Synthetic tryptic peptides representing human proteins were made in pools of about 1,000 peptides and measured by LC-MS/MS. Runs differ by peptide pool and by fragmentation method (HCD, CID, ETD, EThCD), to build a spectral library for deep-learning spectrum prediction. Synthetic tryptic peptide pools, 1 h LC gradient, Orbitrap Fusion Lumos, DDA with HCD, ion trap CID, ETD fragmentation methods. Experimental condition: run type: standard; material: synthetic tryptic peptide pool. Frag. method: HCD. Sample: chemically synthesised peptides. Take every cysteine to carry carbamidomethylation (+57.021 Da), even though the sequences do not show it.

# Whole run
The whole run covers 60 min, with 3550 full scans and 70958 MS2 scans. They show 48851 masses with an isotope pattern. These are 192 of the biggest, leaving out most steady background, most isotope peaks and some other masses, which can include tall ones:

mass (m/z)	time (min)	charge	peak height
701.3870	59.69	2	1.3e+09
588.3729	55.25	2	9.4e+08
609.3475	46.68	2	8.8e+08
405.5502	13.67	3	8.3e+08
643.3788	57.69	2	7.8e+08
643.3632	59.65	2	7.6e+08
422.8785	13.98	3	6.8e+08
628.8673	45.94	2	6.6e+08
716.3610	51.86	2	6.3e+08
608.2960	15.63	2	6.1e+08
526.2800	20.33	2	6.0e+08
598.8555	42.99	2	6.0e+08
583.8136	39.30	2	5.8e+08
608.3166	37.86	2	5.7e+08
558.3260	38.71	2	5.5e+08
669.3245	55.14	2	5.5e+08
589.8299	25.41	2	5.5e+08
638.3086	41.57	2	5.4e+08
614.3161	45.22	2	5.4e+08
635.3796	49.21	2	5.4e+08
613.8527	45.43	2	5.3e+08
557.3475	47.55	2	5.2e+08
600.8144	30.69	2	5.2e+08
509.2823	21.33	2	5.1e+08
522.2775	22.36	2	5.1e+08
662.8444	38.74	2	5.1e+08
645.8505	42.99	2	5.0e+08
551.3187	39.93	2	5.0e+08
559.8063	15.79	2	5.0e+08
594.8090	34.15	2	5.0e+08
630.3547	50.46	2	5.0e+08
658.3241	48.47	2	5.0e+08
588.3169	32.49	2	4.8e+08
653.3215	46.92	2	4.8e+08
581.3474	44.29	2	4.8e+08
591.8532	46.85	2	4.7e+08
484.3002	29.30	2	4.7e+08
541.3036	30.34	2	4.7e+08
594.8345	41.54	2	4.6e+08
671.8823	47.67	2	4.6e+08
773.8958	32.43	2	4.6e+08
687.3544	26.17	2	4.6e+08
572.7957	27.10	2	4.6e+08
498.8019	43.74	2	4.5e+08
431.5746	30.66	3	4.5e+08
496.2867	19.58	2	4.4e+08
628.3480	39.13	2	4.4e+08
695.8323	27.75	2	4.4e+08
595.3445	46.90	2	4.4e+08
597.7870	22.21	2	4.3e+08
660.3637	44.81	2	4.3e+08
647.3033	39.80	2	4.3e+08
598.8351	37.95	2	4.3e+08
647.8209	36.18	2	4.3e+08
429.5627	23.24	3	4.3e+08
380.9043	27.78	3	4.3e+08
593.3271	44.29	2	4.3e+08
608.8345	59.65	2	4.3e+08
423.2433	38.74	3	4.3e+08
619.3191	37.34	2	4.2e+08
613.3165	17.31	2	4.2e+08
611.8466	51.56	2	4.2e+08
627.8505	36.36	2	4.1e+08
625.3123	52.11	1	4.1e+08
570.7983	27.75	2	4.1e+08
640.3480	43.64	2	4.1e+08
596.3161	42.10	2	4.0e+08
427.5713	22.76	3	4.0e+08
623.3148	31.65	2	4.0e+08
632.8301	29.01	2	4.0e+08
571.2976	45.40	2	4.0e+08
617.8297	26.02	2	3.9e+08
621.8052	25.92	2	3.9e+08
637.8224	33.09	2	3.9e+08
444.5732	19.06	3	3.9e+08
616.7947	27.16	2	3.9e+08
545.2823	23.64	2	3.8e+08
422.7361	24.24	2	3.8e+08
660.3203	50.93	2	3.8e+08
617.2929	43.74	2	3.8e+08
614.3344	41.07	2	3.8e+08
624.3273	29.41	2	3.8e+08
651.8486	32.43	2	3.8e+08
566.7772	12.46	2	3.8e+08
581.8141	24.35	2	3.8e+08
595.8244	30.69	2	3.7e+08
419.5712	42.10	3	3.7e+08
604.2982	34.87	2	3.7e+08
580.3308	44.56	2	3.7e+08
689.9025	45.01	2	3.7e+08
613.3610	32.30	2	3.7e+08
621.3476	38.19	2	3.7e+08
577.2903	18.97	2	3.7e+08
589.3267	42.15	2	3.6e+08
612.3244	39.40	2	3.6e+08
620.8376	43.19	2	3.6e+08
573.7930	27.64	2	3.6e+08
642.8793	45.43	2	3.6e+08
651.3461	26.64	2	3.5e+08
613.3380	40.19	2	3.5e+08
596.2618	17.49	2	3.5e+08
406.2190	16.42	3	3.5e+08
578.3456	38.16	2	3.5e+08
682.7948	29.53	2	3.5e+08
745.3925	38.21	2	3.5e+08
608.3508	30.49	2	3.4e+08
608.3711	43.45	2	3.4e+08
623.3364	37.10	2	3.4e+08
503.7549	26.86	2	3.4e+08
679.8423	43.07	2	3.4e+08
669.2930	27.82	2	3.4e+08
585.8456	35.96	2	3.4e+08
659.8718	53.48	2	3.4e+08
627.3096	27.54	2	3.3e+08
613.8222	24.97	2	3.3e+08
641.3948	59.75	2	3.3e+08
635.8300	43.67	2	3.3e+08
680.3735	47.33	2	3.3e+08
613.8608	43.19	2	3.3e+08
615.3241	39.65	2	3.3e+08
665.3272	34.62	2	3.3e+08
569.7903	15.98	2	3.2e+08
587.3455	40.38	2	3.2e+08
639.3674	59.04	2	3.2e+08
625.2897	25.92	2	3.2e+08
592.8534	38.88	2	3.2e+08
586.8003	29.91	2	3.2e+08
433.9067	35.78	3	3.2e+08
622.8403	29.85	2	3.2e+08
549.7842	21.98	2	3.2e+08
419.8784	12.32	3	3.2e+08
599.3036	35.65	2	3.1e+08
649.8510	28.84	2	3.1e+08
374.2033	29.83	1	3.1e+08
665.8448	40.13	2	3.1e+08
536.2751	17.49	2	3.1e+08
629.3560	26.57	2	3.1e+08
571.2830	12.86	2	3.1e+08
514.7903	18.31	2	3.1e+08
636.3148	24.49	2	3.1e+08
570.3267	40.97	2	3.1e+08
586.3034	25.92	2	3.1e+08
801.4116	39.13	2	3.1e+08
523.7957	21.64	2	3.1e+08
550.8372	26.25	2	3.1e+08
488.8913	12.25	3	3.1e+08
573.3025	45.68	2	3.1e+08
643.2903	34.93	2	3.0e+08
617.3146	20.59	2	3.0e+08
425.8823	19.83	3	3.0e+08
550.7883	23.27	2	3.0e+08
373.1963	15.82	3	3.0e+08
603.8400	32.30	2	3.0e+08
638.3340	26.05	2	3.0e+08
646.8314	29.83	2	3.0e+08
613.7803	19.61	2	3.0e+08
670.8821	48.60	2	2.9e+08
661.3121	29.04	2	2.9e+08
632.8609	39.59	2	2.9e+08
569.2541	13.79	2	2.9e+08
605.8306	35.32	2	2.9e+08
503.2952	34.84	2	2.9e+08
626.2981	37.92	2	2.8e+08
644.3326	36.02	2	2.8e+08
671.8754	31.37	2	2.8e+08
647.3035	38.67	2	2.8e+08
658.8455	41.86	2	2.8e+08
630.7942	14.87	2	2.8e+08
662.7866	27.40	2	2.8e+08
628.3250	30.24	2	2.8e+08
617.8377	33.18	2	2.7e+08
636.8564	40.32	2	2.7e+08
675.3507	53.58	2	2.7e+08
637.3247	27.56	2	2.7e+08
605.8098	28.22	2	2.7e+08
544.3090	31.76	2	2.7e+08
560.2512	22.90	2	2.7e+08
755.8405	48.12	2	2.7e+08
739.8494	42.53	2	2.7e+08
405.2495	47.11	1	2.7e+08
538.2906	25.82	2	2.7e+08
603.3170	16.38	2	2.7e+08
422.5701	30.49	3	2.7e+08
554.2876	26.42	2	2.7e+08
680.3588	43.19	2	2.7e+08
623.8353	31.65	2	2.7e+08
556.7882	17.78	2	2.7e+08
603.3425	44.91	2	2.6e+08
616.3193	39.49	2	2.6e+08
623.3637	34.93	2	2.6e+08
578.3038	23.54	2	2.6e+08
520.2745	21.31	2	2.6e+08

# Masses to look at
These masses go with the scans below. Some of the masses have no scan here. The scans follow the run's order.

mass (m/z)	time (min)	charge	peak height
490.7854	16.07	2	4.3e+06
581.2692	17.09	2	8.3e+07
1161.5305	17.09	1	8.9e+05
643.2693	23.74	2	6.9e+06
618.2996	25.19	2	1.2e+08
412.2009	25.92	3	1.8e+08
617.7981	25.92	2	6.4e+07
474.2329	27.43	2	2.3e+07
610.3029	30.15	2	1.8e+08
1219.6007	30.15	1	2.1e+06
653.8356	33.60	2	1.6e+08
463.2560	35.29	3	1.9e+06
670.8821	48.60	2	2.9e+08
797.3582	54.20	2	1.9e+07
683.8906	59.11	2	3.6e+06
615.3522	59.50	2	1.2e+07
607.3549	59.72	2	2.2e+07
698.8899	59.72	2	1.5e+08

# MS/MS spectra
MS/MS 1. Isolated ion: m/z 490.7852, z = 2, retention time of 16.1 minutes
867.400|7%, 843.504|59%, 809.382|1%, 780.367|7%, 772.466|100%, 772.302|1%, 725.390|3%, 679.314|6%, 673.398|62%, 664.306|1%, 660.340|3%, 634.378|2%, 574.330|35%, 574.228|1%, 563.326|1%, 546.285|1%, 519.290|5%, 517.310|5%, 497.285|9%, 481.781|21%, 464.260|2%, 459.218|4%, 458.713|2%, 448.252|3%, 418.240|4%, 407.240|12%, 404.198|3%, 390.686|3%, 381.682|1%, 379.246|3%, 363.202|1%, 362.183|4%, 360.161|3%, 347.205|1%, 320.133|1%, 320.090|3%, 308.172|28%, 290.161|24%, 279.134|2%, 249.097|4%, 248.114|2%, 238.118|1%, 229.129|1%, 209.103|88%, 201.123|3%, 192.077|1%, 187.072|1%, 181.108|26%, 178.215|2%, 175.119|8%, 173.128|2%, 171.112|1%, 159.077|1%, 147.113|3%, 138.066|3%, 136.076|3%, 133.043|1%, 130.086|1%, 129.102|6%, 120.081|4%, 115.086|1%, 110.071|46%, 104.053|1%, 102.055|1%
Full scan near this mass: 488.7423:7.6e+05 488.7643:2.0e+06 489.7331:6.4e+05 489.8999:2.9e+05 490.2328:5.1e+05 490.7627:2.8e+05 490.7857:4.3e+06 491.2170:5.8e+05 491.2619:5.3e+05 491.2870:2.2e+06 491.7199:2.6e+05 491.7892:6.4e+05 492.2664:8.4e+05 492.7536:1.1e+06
Best candidate: HAVVGVATAR
Confidence: 0.99
Next best: n/a
Explained peaks:
- y1, 175.119
- y3, 347.205
- y4, 418.240
- y5, 517.310
- y6, 574.330
- y7, 673.398
- y8, 772.466
- y9, 843.504
- b2, 209.103
- b3, 308.172
- b4, 407.240
- b5, 464.260
- b6, 563.326
- y2-NH3, 229.129
- b3-H2O, 290.161
- a2, 181.108
- a4, 379.246
- p-H2O++, 481.781
- int AV, 171.112
- H immonium, 110.071

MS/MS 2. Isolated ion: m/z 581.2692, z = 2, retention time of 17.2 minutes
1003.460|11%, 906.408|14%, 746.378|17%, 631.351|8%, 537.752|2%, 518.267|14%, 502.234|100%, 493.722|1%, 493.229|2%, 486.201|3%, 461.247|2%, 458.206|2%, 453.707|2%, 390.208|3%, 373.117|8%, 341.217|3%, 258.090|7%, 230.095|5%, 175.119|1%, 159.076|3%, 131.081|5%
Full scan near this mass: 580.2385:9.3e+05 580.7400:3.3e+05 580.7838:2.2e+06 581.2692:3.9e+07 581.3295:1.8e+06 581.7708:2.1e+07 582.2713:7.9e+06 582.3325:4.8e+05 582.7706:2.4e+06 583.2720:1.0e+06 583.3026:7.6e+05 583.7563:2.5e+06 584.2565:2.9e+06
Best candidate: SAPCDLGASQR
Confidence: 0.99
Next best: n/a
Explained peaks:
- y1, 175.119
- y3, 390.208
- y4, 461.247
- y5, 518.267
- y6, 631.351
- y7, 746.378
- y8, 906.408
- y8++, 453.707
- y9, 1003.460
- y9++, 502.234
- y10++, 537.752
- b2, 159.076
- y9-H2O++, 493.229
- y9-NH3++, 493.722
- a2, 131.081
- int PC-CO, 230.095
- int PC, 258.090
- int PCD, 373.117
- int PCDL, 486.201

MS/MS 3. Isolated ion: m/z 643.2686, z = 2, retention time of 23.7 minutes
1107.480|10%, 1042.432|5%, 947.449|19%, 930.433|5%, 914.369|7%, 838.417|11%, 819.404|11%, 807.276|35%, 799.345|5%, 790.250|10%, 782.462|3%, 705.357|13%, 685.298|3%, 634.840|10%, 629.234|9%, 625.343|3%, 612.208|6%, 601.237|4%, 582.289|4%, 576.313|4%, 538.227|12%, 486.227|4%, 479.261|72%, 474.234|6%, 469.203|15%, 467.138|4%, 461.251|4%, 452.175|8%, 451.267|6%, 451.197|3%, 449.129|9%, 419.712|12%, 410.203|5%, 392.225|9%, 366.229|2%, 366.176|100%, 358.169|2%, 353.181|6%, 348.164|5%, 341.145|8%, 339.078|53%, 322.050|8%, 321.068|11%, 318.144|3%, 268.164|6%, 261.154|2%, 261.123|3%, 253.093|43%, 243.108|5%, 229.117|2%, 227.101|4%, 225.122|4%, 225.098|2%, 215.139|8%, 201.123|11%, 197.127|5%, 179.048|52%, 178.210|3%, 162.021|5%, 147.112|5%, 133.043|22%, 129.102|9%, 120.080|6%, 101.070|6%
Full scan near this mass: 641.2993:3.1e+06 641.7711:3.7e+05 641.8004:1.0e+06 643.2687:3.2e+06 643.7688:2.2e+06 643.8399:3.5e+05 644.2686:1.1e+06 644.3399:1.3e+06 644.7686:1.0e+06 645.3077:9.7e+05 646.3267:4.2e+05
Best candidate: DHILPENQCC
Confidence: 0.99
Next best: n/a
Explained peaks:
- y1, 179.048
- y2, 339.078
- y3, 467.138
- y6, 807.276
- b2, 253.093
- b3, 366.176
- b4, 479.261
- b5, 576.313
- b6, 705.357
- b6++, 353.181
- b7, 819.404
- b7++, 410.203
- b8, 947.449
- b8++, 474.234
- b9, 1107.480
- y2-H2O, 321.068
- y3-H2O, 449.129
- y6-NH3, 790.250
- b3-H2O, 348.164
- b4-H2O, 461.251
- b8-NH3, 930.433
- a2, 225.098
- a4, 451.267
- int PE, 227.101
- int NQ, 243.108
- int PEN, 341.145
- int PENQ, 469.203
- int PENQC, 629.234
- Q immonium, 101.070
- C(cam) immonium, 133.043

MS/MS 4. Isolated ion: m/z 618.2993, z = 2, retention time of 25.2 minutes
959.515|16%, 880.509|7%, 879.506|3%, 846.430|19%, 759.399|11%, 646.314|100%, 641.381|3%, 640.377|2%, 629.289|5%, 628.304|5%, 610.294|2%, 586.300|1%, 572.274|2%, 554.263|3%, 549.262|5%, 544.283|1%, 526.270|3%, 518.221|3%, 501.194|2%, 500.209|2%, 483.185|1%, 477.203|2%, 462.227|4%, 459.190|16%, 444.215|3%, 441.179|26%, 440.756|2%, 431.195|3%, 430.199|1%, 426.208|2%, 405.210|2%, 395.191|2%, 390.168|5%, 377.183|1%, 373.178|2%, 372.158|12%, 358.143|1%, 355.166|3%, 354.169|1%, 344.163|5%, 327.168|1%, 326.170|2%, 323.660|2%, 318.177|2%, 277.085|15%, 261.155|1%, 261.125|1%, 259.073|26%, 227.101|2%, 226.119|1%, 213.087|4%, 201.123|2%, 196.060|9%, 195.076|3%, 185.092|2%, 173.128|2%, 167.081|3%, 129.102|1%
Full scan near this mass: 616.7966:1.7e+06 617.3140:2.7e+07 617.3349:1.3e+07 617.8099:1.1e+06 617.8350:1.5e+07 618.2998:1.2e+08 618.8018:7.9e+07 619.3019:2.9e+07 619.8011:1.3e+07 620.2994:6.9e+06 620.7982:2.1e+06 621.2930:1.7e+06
Best candidate: EM(+15.99)LSIPSGSGNK
Confidence: 0.99
Next best: n/a
Explained peaks:
- y2, 261.155
- y3, 318.177
- y4, 405.210
- y5, 462.227
- y6, 549.262
- y7, 646.314
- y7++, 323.660
- y8, 759.399
- y9, 846.430
- y10, 959.515
- b2, 277.085
- b3, 390.168
- b4, 477.203
- y1-H2O, 129.102
- y5-H2O, 444.215
- y7-H2O, 628.304
- y7-NH3, 629.289
- b2-CH4SO, 213.087
- b2-H2O, 259.073
- b3-CH4SO, 326.170
- b3-H2O, 372.158
- b4-H2O, 459.190
- b5-H2O, 572.274
- p-CH4SO++, 586.300
- int PS-H2O, 167.081
- int LS-CO, 173.128
- int PS, 185.092
- int LS, 201.123
- int M(+15.99)L, 261.125
- int PSGSGN, 500.209

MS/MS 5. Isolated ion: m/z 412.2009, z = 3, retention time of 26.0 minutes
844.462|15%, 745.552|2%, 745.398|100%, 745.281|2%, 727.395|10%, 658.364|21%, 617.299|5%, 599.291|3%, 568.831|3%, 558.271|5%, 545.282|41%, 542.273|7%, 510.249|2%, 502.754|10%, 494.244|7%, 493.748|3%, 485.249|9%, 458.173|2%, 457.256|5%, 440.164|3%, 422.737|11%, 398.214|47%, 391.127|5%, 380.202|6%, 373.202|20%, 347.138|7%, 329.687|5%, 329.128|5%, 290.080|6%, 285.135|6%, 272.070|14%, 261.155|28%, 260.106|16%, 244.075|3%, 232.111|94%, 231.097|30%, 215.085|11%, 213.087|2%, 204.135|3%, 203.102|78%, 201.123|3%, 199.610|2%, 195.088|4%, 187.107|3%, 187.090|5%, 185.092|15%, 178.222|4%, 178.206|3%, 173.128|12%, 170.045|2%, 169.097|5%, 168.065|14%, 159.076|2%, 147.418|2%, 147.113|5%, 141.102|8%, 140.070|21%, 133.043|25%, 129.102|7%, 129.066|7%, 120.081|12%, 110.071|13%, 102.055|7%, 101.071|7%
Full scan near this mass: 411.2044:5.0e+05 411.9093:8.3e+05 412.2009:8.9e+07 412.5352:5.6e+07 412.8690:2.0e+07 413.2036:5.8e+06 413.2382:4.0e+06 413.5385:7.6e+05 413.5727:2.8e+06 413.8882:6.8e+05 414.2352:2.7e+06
Best candidate: TECVSLFHGGK
Confidence: 0.99
Next best: n/a
Explained peaks:
- y1, 147.113
- y2, 204.135
- y3, 261.155
- y4, 398.214
- y4++, 199.610
- y5, 545.282
- y6, 658.364
- y6++, 329.687
- y7, 745.398
- y7++, 373.202
- y8, 844.462
- y8++, 422.737
- y9++, 502.754
- b2, 231.097
- b3, 391.127
- y1-H2O, 129.102
- y2-NH3, 187.107
- y4-H2O, 380.202
- y7-H2O, 727.395
- y9-H2O++, 493.748
- y9-NH3++, 494.244
- y10-H2O++, 558.271
- b2-H2O, 213.087
- a2, 203.102
- int SL-CO, 173.128
- int HG, 195.088
- int SL, 201.123
- int CV-CO, 232.111
- int CV, 260.106
- int EC-H2O, 272.070
- int FH, 285.135
- int EC, 290.080
- int CVS-H2O, 329.128
- int CVS, 347.138
- int SLFH, 485.249
- E immonium, 102.055
- H immonium, 110.071
- F immonium, 120.081
- C(cam) immonium, 133.043

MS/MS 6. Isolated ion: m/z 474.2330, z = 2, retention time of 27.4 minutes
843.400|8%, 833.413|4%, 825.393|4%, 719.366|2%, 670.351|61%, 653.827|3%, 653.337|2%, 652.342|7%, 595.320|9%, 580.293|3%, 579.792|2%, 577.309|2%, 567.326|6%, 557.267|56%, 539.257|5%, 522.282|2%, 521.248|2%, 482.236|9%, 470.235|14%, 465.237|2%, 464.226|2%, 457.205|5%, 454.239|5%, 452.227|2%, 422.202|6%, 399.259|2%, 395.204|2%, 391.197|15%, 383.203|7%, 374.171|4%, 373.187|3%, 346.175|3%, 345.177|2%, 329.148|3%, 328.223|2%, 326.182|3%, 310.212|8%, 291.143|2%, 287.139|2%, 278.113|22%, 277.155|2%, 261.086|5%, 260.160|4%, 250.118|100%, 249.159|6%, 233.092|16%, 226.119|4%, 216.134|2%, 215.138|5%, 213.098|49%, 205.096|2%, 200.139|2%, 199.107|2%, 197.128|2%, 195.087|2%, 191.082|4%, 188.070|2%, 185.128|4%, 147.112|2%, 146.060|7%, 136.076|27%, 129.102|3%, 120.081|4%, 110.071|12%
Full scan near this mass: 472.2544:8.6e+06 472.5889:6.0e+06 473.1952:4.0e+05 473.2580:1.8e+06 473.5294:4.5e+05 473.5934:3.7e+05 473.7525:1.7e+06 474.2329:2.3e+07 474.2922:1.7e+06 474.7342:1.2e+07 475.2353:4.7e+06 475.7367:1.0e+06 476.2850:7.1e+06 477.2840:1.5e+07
Best candidate: NYLSSGLHG
Confidence: 0.99
Next best: n/a
Explained peaks:
- y2, 213.098
- y3, 326.182
- y4, 383.203
- y5, 470.235
- y6, 557.267
- y7, 670.351
- y8, 833.413
- b2, 278.113
- b3, 391.197
- y2-H2O, 195.087
- y5-H2O, 452.227
- y6-H2O, 539.257
- y7-H2O, 652.342
- b2-NH3, 261.086
- b3-H2O, 373.187
- b3-NH3, 374.171
- a2, 250.118
- int YL-CO, 249.159
- int YL, 277.155
- int LSSG, 345.177
- int SGLH, 395.204
- H immonium, 110.071
- Y immonium, 136.076
- y7-H2O M+1, 653.337

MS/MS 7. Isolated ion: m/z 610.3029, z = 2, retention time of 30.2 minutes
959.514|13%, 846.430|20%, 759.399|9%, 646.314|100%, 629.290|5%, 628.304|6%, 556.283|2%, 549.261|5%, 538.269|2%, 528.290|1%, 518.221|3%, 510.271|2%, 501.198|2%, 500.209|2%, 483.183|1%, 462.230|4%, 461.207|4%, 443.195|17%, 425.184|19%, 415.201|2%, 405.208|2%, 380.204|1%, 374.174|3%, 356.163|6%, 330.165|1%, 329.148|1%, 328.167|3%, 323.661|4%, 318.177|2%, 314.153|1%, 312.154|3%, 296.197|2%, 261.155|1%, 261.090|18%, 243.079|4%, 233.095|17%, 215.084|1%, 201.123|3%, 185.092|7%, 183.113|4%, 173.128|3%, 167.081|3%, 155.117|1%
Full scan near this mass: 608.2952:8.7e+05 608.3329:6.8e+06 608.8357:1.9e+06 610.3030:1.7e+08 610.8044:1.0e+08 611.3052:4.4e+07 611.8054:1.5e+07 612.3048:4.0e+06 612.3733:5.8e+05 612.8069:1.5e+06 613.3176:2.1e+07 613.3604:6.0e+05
Compared with scan 4, this peptide measures about 15.99 Da lighter. Shared peaks include scan 4's y4, y5, y6, y7, y7++, y8, y9 and y10. Shifted by that mass: scan 4's b2 to 261.090, b3 to 374.174, b4 to 461.207.
Best candidate: EMLSIPSGSGNK
Confidence: 0.99
Next best: n/a
Explained peaks:
- y2, 261.155
- y3, 318.177
- y4, 405.208
- y5, 462.230
- y6, 549.261
- y7, 646.314
- y7++, 323.661
- y8, 759.399
- y8++, 380.204
- y9, 846.430
- y10, 959.514
- b2, 261.090
- b3, 374.174
- b4, 461.207
- y7-H2O, 628.304
- y7-NH3, 629.290
- b2-H2O, 243.079
- b3-H2O, 356.163
- b4-H2O, 443.195
- b5-H2O, 556.283
- a2, 233.095
- int PS-H2O, 167.081
- int LS-CO, 173.128
- int LS-H2O, 183.113
- int PS, 185.092
- int LS, 201.123
- int PSGS, 329.148
- int PSGSGN, 500.209

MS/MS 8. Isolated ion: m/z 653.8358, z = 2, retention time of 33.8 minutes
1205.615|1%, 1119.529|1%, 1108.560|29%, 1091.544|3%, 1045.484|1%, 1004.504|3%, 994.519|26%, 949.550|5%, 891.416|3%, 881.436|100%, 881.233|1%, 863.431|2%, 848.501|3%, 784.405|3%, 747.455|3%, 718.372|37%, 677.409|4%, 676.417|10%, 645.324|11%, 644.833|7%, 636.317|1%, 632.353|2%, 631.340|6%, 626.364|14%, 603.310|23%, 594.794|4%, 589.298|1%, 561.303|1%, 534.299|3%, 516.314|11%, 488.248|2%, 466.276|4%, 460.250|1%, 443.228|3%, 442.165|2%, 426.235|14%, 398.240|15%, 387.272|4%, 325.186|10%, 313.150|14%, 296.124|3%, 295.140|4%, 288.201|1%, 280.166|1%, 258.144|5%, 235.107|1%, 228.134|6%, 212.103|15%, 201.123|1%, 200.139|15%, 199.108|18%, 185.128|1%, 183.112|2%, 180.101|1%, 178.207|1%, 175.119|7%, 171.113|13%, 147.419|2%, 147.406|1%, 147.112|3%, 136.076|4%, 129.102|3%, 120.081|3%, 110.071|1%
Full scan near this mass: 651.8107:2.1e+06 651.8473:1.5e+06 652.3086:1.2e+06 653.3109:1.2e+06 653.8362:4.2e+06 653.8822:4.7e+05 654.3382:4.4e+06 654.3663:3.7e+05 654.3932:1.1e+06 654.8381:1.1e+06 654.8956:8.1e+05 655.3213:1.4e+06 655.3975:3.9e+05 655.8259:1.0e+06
Best candidate: TPNIYSDEVLR
Confidence: 0.99
Next best: n/a
Explained peaks:
- y1, 175.119
- y2, 288.201
- y3, 387.272
- y4, 516.314
- y5, 631.340
- y6, 718.372
- y7, 881.436
- y8, 994.519
- y9, 1108.560
- y10, 1205.615
- y10++, 603.310
- b2, 199.108
- b3, 313.150
- b4, 426.235
- b5, 589.298
- y7-H2O, 863.431
- y9-NH3, 1091.544
- y10-NH3++, 594.794
- b3-H2O, 295.140
- b3-NH3, 296.124
- a2, 171.113
- a4, 398.240
- a5, 561.303
- p-H2O++, 644.833
- p-NH3++, 645.324
- int NI-CO, 200.139
- int PN, 212.103
- int NI, 228.134
- int PNI, 325.186
- int PNIY, 488.248
- Y immonium, 136.076
- y5 M+1, 632.353

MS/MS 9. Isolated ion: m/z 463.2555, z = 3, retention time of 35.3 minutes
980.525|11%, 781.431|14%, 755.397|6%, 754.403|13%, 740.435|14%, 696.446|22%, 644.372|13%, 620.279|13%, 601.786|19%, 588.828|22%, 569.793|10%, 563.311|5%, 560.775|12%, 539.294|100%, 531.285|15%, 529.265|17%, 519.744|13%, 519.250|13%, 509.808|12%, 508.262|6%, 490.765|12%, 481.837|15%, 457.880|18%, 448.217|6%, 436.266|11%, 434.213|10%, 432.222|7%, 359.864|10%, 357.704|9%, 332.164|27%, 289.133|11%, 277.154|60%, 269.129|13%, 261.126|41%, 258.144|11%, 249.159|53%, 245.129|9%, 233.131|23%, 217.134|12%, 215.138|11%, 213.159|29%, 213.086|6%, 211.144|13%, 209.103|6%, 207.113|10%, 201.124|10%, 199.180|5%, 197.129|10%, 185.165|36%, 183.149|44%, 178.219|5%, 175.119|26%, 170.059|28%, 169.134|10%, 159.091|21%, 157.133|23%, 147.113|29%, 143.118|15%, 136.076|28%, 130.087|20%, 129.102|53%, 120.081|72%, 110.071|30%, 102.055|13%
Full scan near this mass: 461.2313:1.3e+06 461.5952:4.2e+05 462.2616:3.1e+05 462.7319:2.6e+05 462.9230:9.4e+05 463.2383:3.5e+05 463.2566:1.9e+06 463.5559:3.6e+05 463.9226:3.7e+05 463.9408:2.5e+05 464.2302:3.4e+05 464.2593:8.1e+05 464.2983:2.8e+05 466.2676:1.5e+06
Best candidate: unknown

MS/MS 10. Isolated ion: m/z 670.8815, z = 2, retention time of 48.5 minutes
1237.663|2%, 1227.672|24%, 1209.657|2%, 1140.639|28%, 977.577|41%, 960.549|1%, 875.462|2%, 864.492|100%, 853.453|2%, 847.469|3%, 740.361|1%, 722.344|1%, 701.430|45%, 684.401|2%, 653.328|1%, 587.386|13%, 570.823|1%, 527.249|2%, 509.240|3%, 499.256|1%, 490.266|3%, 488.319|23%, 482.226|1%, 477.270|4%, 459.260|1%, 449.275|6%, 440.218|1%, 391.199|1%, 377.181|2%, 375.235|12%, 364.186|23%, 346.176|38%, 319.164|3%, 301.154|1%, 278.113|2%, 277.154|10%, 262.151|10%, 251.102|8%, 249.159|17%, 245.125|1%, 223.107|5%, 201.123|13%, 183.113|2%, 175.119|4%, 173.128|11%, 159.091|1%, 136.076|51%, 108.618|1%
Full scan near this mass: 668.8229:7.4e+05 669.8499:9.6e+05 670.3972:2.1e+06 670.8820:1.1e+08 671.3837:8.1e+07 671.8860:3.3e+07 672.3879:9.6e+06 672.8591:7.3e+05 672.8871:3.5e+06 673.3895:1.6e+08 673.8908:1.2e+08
Best candidate: ISYLYNVLLSR
Confidence: 0.99
Next best: n/a
Explained peaks:
- y1, 175.119
- y2, 262.151
- y3, 375.235
- y4, 488.319
- y5, 587.386
- y6, 701.430
- y7, 864.492
- y8, 977.577
- y9, 1140.639
- y9++, 570.823
- y10, 1227.672
- b2, 201.123
- b3, 364.186
- b4, 477.270
- y2-NH3, 245.125
- y6-NH3, 684.401
- y7-NH3, 847.469
- y8-NH3, 960.549
- y10-H2O, 1209.657
- b2-H2O, 183.113
- b3-H2O, 346.176
- b4-H2O, 459.260
- a2, 173.128
- a4, 449.275
- int SY-CO, 223.107
- int YL-CO, 249.159
- int SY, 251.102
- int YL, 277.154
- int YN, 278.113
- int YNV, 377.181
- int LYN, 391.199
- int YLY, 440.218
- int LYNV, 490.266
- int SYLY, 527.249
- Y immonium, 136.076

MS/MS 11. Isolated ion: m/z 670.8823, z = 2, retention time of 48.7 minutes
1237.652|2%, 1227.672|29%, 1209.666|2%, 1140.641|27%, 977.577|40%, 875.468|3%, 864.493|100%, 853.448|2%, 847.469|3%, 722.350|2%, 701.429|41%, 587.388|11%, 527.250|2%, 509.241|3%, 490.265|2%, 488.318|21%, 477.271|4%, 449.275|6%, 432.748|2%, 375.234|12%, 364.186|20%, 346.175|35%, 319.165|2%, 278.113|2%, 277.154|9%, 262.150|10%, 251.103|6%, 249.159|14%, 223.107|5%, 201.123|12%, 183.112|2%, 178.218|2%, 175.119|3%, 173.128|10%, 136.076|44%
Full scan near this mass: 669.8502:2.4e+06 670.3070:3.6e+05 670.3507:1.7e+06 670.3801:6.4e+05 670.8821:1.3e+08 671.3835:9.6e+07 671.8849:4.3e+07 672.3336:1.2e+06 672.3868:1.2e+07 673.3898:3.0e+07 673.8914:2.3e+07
The same precursor as scan 10 and at about the same time. Recurring here: scan 10's y3, y4, y5, y6, y7, y8, y9 and y10.
Best candidate: ISYLYNVLLSR
Confidence: 0.99
Next best: n/a
Explained peaks:
- y1, 175.119
- y2, 262.150
- y3, 375.234
- y4, 488.318
- y5, 587.388
- y6, 701.429
- y7, 864.493
- y7++, 432.748
- y8, 977.577
- y9, 1140.641
- y10, 1227.672
- b2, 201.123
- b3, 364.186
- b4, 477.271
- b7, 853.448
- y7-NH3, 847.469
- y10-H2O, 1209.666
- b2-H2O, 183.112
- b3-H2O, 346.175
- a2, 173.128
- a4, 449.275
- int SY-CO, 223.107
- int YL-CO, 249.159
- int SY, 251.103
- int YL, 277.154
- int YN, 278.113
- int LYNV, 490.265
- int SYLY, 527.250
- Y immonium, 136.076

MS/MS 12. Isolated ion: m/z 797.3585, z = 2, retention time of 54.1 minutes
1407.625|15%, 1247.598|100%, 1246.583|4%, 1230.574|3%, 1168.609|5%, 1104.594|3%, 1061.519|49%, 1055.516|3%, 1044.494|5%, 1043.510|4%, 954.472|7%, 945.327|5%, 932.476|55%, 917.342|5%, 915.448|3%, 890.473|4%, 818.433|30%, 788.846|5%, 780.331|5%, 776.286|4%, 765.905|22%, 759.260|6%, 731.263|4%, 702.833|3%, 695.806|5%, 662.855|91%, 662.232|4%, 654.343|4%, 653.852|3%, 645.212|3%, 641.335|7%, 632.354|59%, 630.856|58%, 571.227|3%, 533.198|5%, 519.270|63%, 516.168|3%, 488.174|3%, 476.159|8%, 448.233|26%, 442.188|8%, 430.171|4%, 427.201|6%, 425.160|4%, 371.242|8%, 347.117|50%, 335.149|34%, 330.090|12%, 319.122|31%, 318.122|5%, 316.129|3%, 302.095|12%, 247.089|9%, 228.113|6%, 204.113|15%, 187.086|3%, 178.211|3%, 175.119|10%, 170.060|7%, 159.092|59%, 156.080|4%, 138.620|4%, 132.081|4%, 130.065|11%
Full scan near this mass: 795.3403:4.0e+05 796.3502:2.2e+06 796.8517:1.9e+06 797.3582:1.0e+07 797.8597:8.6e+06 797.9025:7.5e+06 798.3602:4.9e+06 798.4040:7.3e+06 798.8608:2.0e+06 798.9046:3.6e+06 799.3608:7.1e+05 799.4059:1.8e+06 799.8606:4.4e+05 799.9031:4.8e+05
Best candidate: WCWENWLAICR
Confidence: 0.99
Next best: n/a
Explained peaks:
- y1, 175.119
- y2, 335.149
- y3, 448.233
- y4, 519.270
- y5, 632.354
- y6, 818.433
- y7, 932.476
- y8, 1061.519
- y9, 1247.598
- y10, 1407.625
- b2, 347.117
- b3, 533.198
- b4, 662.232
- b5, 776.286
- y2-NH3, 318.122
- y7-NH3, 915.448
- y8-H2O, 1043.510
- y8-NH3, 1044.494
- y9-NH3, 1230.574
- y10-NH3++, 695.806
- b5-NH3, 759.260
- b6-NH3, 945.327
- a2, 319.122
- p-NH3++, 788.846
- int WE, 316.129
- int WEN, 430.171
- int CWE, 476.159
- W immonium, 159.092

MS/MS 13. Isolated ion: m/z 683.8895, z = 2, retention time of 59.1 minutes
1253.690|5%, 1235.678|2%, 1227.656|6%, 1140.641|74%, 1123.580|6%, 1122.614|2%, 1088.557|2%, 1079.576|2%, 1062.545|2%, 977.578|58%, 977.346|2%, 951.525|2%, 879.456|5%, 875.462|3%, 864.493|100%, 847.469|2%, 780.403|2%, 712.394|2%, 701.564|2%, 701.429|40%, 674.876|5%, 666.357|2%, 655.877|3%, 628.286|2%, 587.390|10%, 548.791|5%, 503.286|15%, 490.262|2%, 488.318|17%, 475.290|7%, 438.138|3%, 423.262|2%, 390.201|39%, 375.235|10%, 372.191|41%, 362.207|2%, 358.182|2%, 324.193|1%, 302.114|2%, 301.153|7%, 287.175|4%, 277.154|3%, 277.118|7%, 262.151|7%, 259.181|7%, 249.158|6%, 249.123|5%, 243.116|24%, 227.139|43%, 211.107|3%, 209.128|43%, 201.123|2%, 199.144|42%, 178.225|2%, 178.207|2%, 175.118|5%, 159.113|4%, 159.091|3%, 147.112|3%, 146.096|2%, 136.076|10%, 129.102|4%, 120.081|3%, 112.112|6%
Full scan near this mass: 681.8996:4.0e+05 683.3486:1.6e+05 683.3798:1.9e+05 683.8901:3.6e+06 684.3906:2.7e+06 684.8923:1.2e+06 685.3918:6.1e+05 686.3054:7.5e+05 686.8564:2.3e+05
Relative to scan 11, this peptide measures about 26.01 Da heavier. Recurring here: scan 11's y2, y3, y4, y5, y6, y7, y8 and y9. Moved by the same mass: that scan's b2 to 227.139, b3 to 390.201, b4 to 503.286, b7 to 879.456.
Best candidate: (+26.02)-ISYLYNVLLSR
Confidence: 0.80
Next best: n/a
Explained peaks:
- y1, 175.118
- y2, 262.151
- y3, 375.235
- y4, 488.318
- y5, 587.390
- y6, 701.429
- y7, 864.493
- y8, 977.578
- y9, 1140.641
- b2, 227.139
- b3, 390.201
- b4, 503.286
- b5, 666.357
- b7, 879.456
- y7-NH3, 847.469
- b2-H2O, 209.128
- b3-H2O, 372.191
- a1, 112.112
- a2, 199.144
- a3, 362.207
- a4, 475.290
- p-H2O++, 674.876
- int LS, 201.123
- int YL-CO, 249.158
- int YL, 277.154
- int LYNV, 490.262
- Y immonium, 136.076

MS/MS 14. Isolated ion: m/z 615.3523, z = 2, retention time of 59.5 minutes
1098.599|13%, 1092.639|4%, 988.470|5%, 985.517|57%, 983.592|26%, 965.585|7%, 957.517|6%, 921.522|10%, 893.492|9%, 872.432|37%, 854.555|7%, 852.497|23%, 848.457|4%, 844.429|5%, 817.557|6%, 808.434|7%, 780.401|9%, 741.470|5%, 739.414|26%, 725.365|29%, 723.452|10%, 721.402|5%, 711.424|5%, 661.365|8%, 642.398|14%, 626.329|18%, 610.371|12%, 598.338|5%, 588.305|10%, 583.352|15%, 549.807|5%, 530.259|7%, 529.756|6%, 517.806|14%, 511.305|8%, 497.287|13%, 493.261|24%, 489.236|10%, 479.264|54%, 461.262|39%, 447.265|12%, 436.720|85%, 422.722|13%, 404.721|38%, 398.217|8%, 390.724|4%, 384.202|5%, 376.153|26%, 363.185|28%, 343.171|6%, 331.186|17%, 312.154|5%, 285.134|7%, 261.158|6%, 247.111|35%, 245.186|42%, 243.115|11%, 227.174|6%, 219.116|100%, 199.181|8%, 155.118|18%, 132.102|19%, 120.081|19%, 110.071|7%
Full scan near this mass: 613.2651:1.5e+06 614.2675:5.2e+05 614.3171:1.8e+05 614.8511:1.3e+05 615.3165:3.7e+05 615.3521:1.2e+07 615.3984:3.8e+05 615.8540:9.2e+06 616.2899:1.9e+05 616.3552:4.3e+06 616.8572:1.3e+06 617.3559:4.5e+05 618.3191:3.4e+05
Best candidate: M(+15.99)VELVHFLLL
Confidence: 0.99
Next best: n/a
Explained peaks:
- y1, 132.102
- y2, 245.186
- y5, 642.398
- y6, 741.470
- y7, 854.555
- y8, 983.592
- b2, 247.111
- b3, 376.153
- b4, 489.236
- b5, 588.305
- b6, 725.365
- b6++, 363.185
- b7, 872.432
- b7++, 436.720
- b8, 985.517
- b8++, 493.261
- b9, 1098.599
- b9++, 549.807
- y2-H2O, 227.174
- y8-H2O, 965.585
- b3-CH4SO, 312.154
- b6-CH4SO, 661.365
- b7-CH4SO, 808.434
- b8-CH4SO, 921.522
- a2, 219.116
- a7, 844.429
- a8, 957.517
- p-CH4SO++, 583.352
- int FL, 261.158
- int HF, 285.134
- int VHF, 384.202
- int HFL, 398.217
- int ELVH, 479.264
- int LVHF, 497.287
- int HFLL, 511.305
- H immonium, 110.071
- F immonium, 120.081

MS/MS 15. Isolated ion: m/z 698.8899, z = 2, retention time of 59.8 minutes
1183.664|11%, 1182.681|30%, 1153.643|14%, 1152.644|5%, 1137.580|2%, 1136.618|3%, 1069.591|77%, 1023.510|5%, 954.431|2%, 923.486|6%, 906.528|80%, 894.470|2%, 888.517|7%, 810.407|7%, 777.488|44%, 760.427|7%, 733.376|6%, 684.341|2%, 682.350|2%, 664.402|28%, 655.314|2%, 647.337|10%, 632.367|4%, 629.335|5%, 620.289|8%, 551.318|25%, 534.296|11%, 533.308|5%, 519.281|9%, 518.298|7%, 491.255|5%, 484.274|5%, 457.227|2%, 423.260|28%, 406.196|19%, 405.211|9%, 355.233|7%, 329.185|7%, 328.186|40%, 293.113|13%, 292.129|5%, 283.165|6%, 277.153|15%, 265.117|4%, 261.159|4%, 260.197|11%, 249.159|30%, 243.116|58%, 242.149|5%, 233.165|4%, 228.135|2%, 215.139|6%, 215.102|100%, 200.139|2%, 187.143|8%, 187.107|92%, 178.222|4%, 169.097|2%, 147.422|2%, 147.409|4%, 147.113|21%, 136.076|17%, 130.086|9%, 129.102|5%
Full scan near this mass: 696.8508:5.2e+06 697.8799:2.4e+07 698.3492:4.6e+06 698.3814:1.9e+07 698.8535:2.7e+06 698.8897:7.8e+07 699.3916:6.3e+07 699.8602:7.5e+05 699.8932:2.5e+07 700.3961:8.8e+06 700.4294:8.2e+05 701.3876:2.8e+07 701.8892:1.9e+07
Best candidate: DVLYELLQYIK
Confidence: 0.99
Next best: n/a
Explained peaks:
- y1, 147.113
- y2, 260.197
- y3, 423.260
- y4, 551.318
- y5, 664.402
- y6, 777.488
- y7, 906.528
- y8, 1069.591
- y9, 1182.681
- b2, 215.102
- b3, 328.186
- b4, 491.255
- b5, 620.289
- b6, 733.376
- b9, 1137.580
- y1-H2O, 129.102
- y1-NH3, 130.086
- y4-H2O, 533.308
- y4-NH3, 534.296
- y7-H2O, 888.517
- y10-H2O++, 632.367
- a2, 187.107
- int LQ, 242.149
- int LY-CO, 249.159
- int YE-CO, 265.117
- int LY, 277.153
- int QY, 292.129
- int YE, 293.113
- int LLQ, 355.233
- int LQY, 405.211
- int LYE, 406.196
- int ELLQ, 484.274
- int LLQY, 518.298
- int LYEL, 519.281
- Y immonium, 136.076
- b3 M+1, 329.185

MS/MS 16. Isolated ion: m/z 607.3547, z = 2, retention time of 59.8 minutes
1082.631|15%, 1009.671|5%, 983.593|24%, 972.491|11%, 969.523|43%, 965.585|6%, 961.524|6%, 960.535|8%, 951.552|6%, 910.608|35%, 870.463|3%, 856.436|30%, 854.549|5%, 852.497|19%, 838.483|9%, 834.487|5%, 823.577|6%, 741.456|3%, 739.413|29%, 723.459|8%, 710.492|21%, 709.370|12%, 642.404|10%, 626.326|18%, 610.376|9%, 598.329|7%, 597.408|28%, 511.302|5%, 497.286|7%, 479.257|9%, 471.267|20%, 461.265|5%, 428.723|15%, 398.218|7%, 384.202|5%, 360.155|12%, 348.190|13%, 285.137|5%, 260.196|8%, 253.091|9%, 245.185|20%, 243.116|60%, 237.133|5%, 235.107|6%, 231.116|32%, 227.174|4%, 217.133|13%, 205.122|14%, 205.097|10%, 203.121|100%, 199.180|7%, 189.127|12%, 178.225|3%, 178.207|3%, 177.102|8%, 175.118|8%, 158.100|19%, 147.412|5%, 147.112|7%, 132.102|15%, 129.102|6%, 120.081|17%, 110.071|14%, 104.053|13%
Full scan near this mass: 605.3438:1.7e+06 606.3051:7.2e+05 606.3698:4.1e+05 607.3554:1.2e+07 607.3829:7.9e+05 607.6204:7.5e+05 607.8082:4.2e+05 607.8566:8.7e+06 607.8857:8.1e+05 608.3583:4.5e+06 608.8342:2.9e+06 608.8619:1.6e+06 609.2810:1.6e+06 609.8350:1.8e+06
Compared with scan 14, the neutral mass is about 16.00 Da lighter. Recurring here: scan 14's y1, y2, y5, y7 and y8. Moved by the same mass, divided by the ion's charge: scan 14's b2 to 231.116, b3 to 360.155, b6 to 709.370, b7 to 856.436, b7++ to 428.723.
Best candidate: MVELVHFLLL
Confidence: 0.99
Next best: n/a
Explained peaks:
- y1, 132.102
- y2, 245.185
- y5, 642.404
- y7, 854.549
- y8, 983.593
- b2, 231.116
- b3, 360.155
- b6, 709.370
- b7, 856.436
- b7++, 428.723
- b8, 969.523
- y2-H2O, 227.174
- y8-H2O, 965.585
- a2, 203.121
- int VH, 237.133
- int HF, 285.137
- int VHF, 384.202
- int HFL, 398.218
- int ELVH, 479.257
- int LVHF, 497.286
- int HFLL, 511.302
- M immonium, 104.053
- H immonium, 110.071
- F immonium, 120.081

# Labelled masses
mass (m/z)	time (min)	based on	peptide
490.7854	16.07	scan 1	HAVVGVATAR
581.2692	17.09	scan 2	SAPCDLGASQR
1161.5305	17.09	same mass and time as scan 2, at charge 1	SAPCDLGASQR
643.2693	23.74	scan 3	DHILPENQCC
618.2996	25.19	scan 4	EM(+15.99)LSIPSGSGNK
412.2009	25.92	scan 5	TECVSLFHGGK
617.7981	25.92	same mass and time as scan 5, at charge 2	TECVSLFHGGK
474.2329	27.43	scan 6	NYLSSGLHG
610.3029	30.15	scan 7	EMLSIPSGSGNK
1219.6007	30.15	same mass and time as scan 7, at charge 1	EMLSIPSGSGNK
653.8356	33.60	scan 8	TPNIYSDEVLR
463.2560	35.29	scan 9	no label
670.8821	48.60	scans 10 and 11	ISYLYNVLLSR
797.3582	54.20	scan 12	WCWENWLAICR
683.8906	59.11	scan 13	(+26.02)-ISYLYNVLLSR (uncertain)
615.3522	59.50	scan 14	M(+15.99)VELVHFLLL
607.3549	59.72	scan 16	MVELVHFLLL
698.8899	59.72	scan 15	DVLYELLQYIK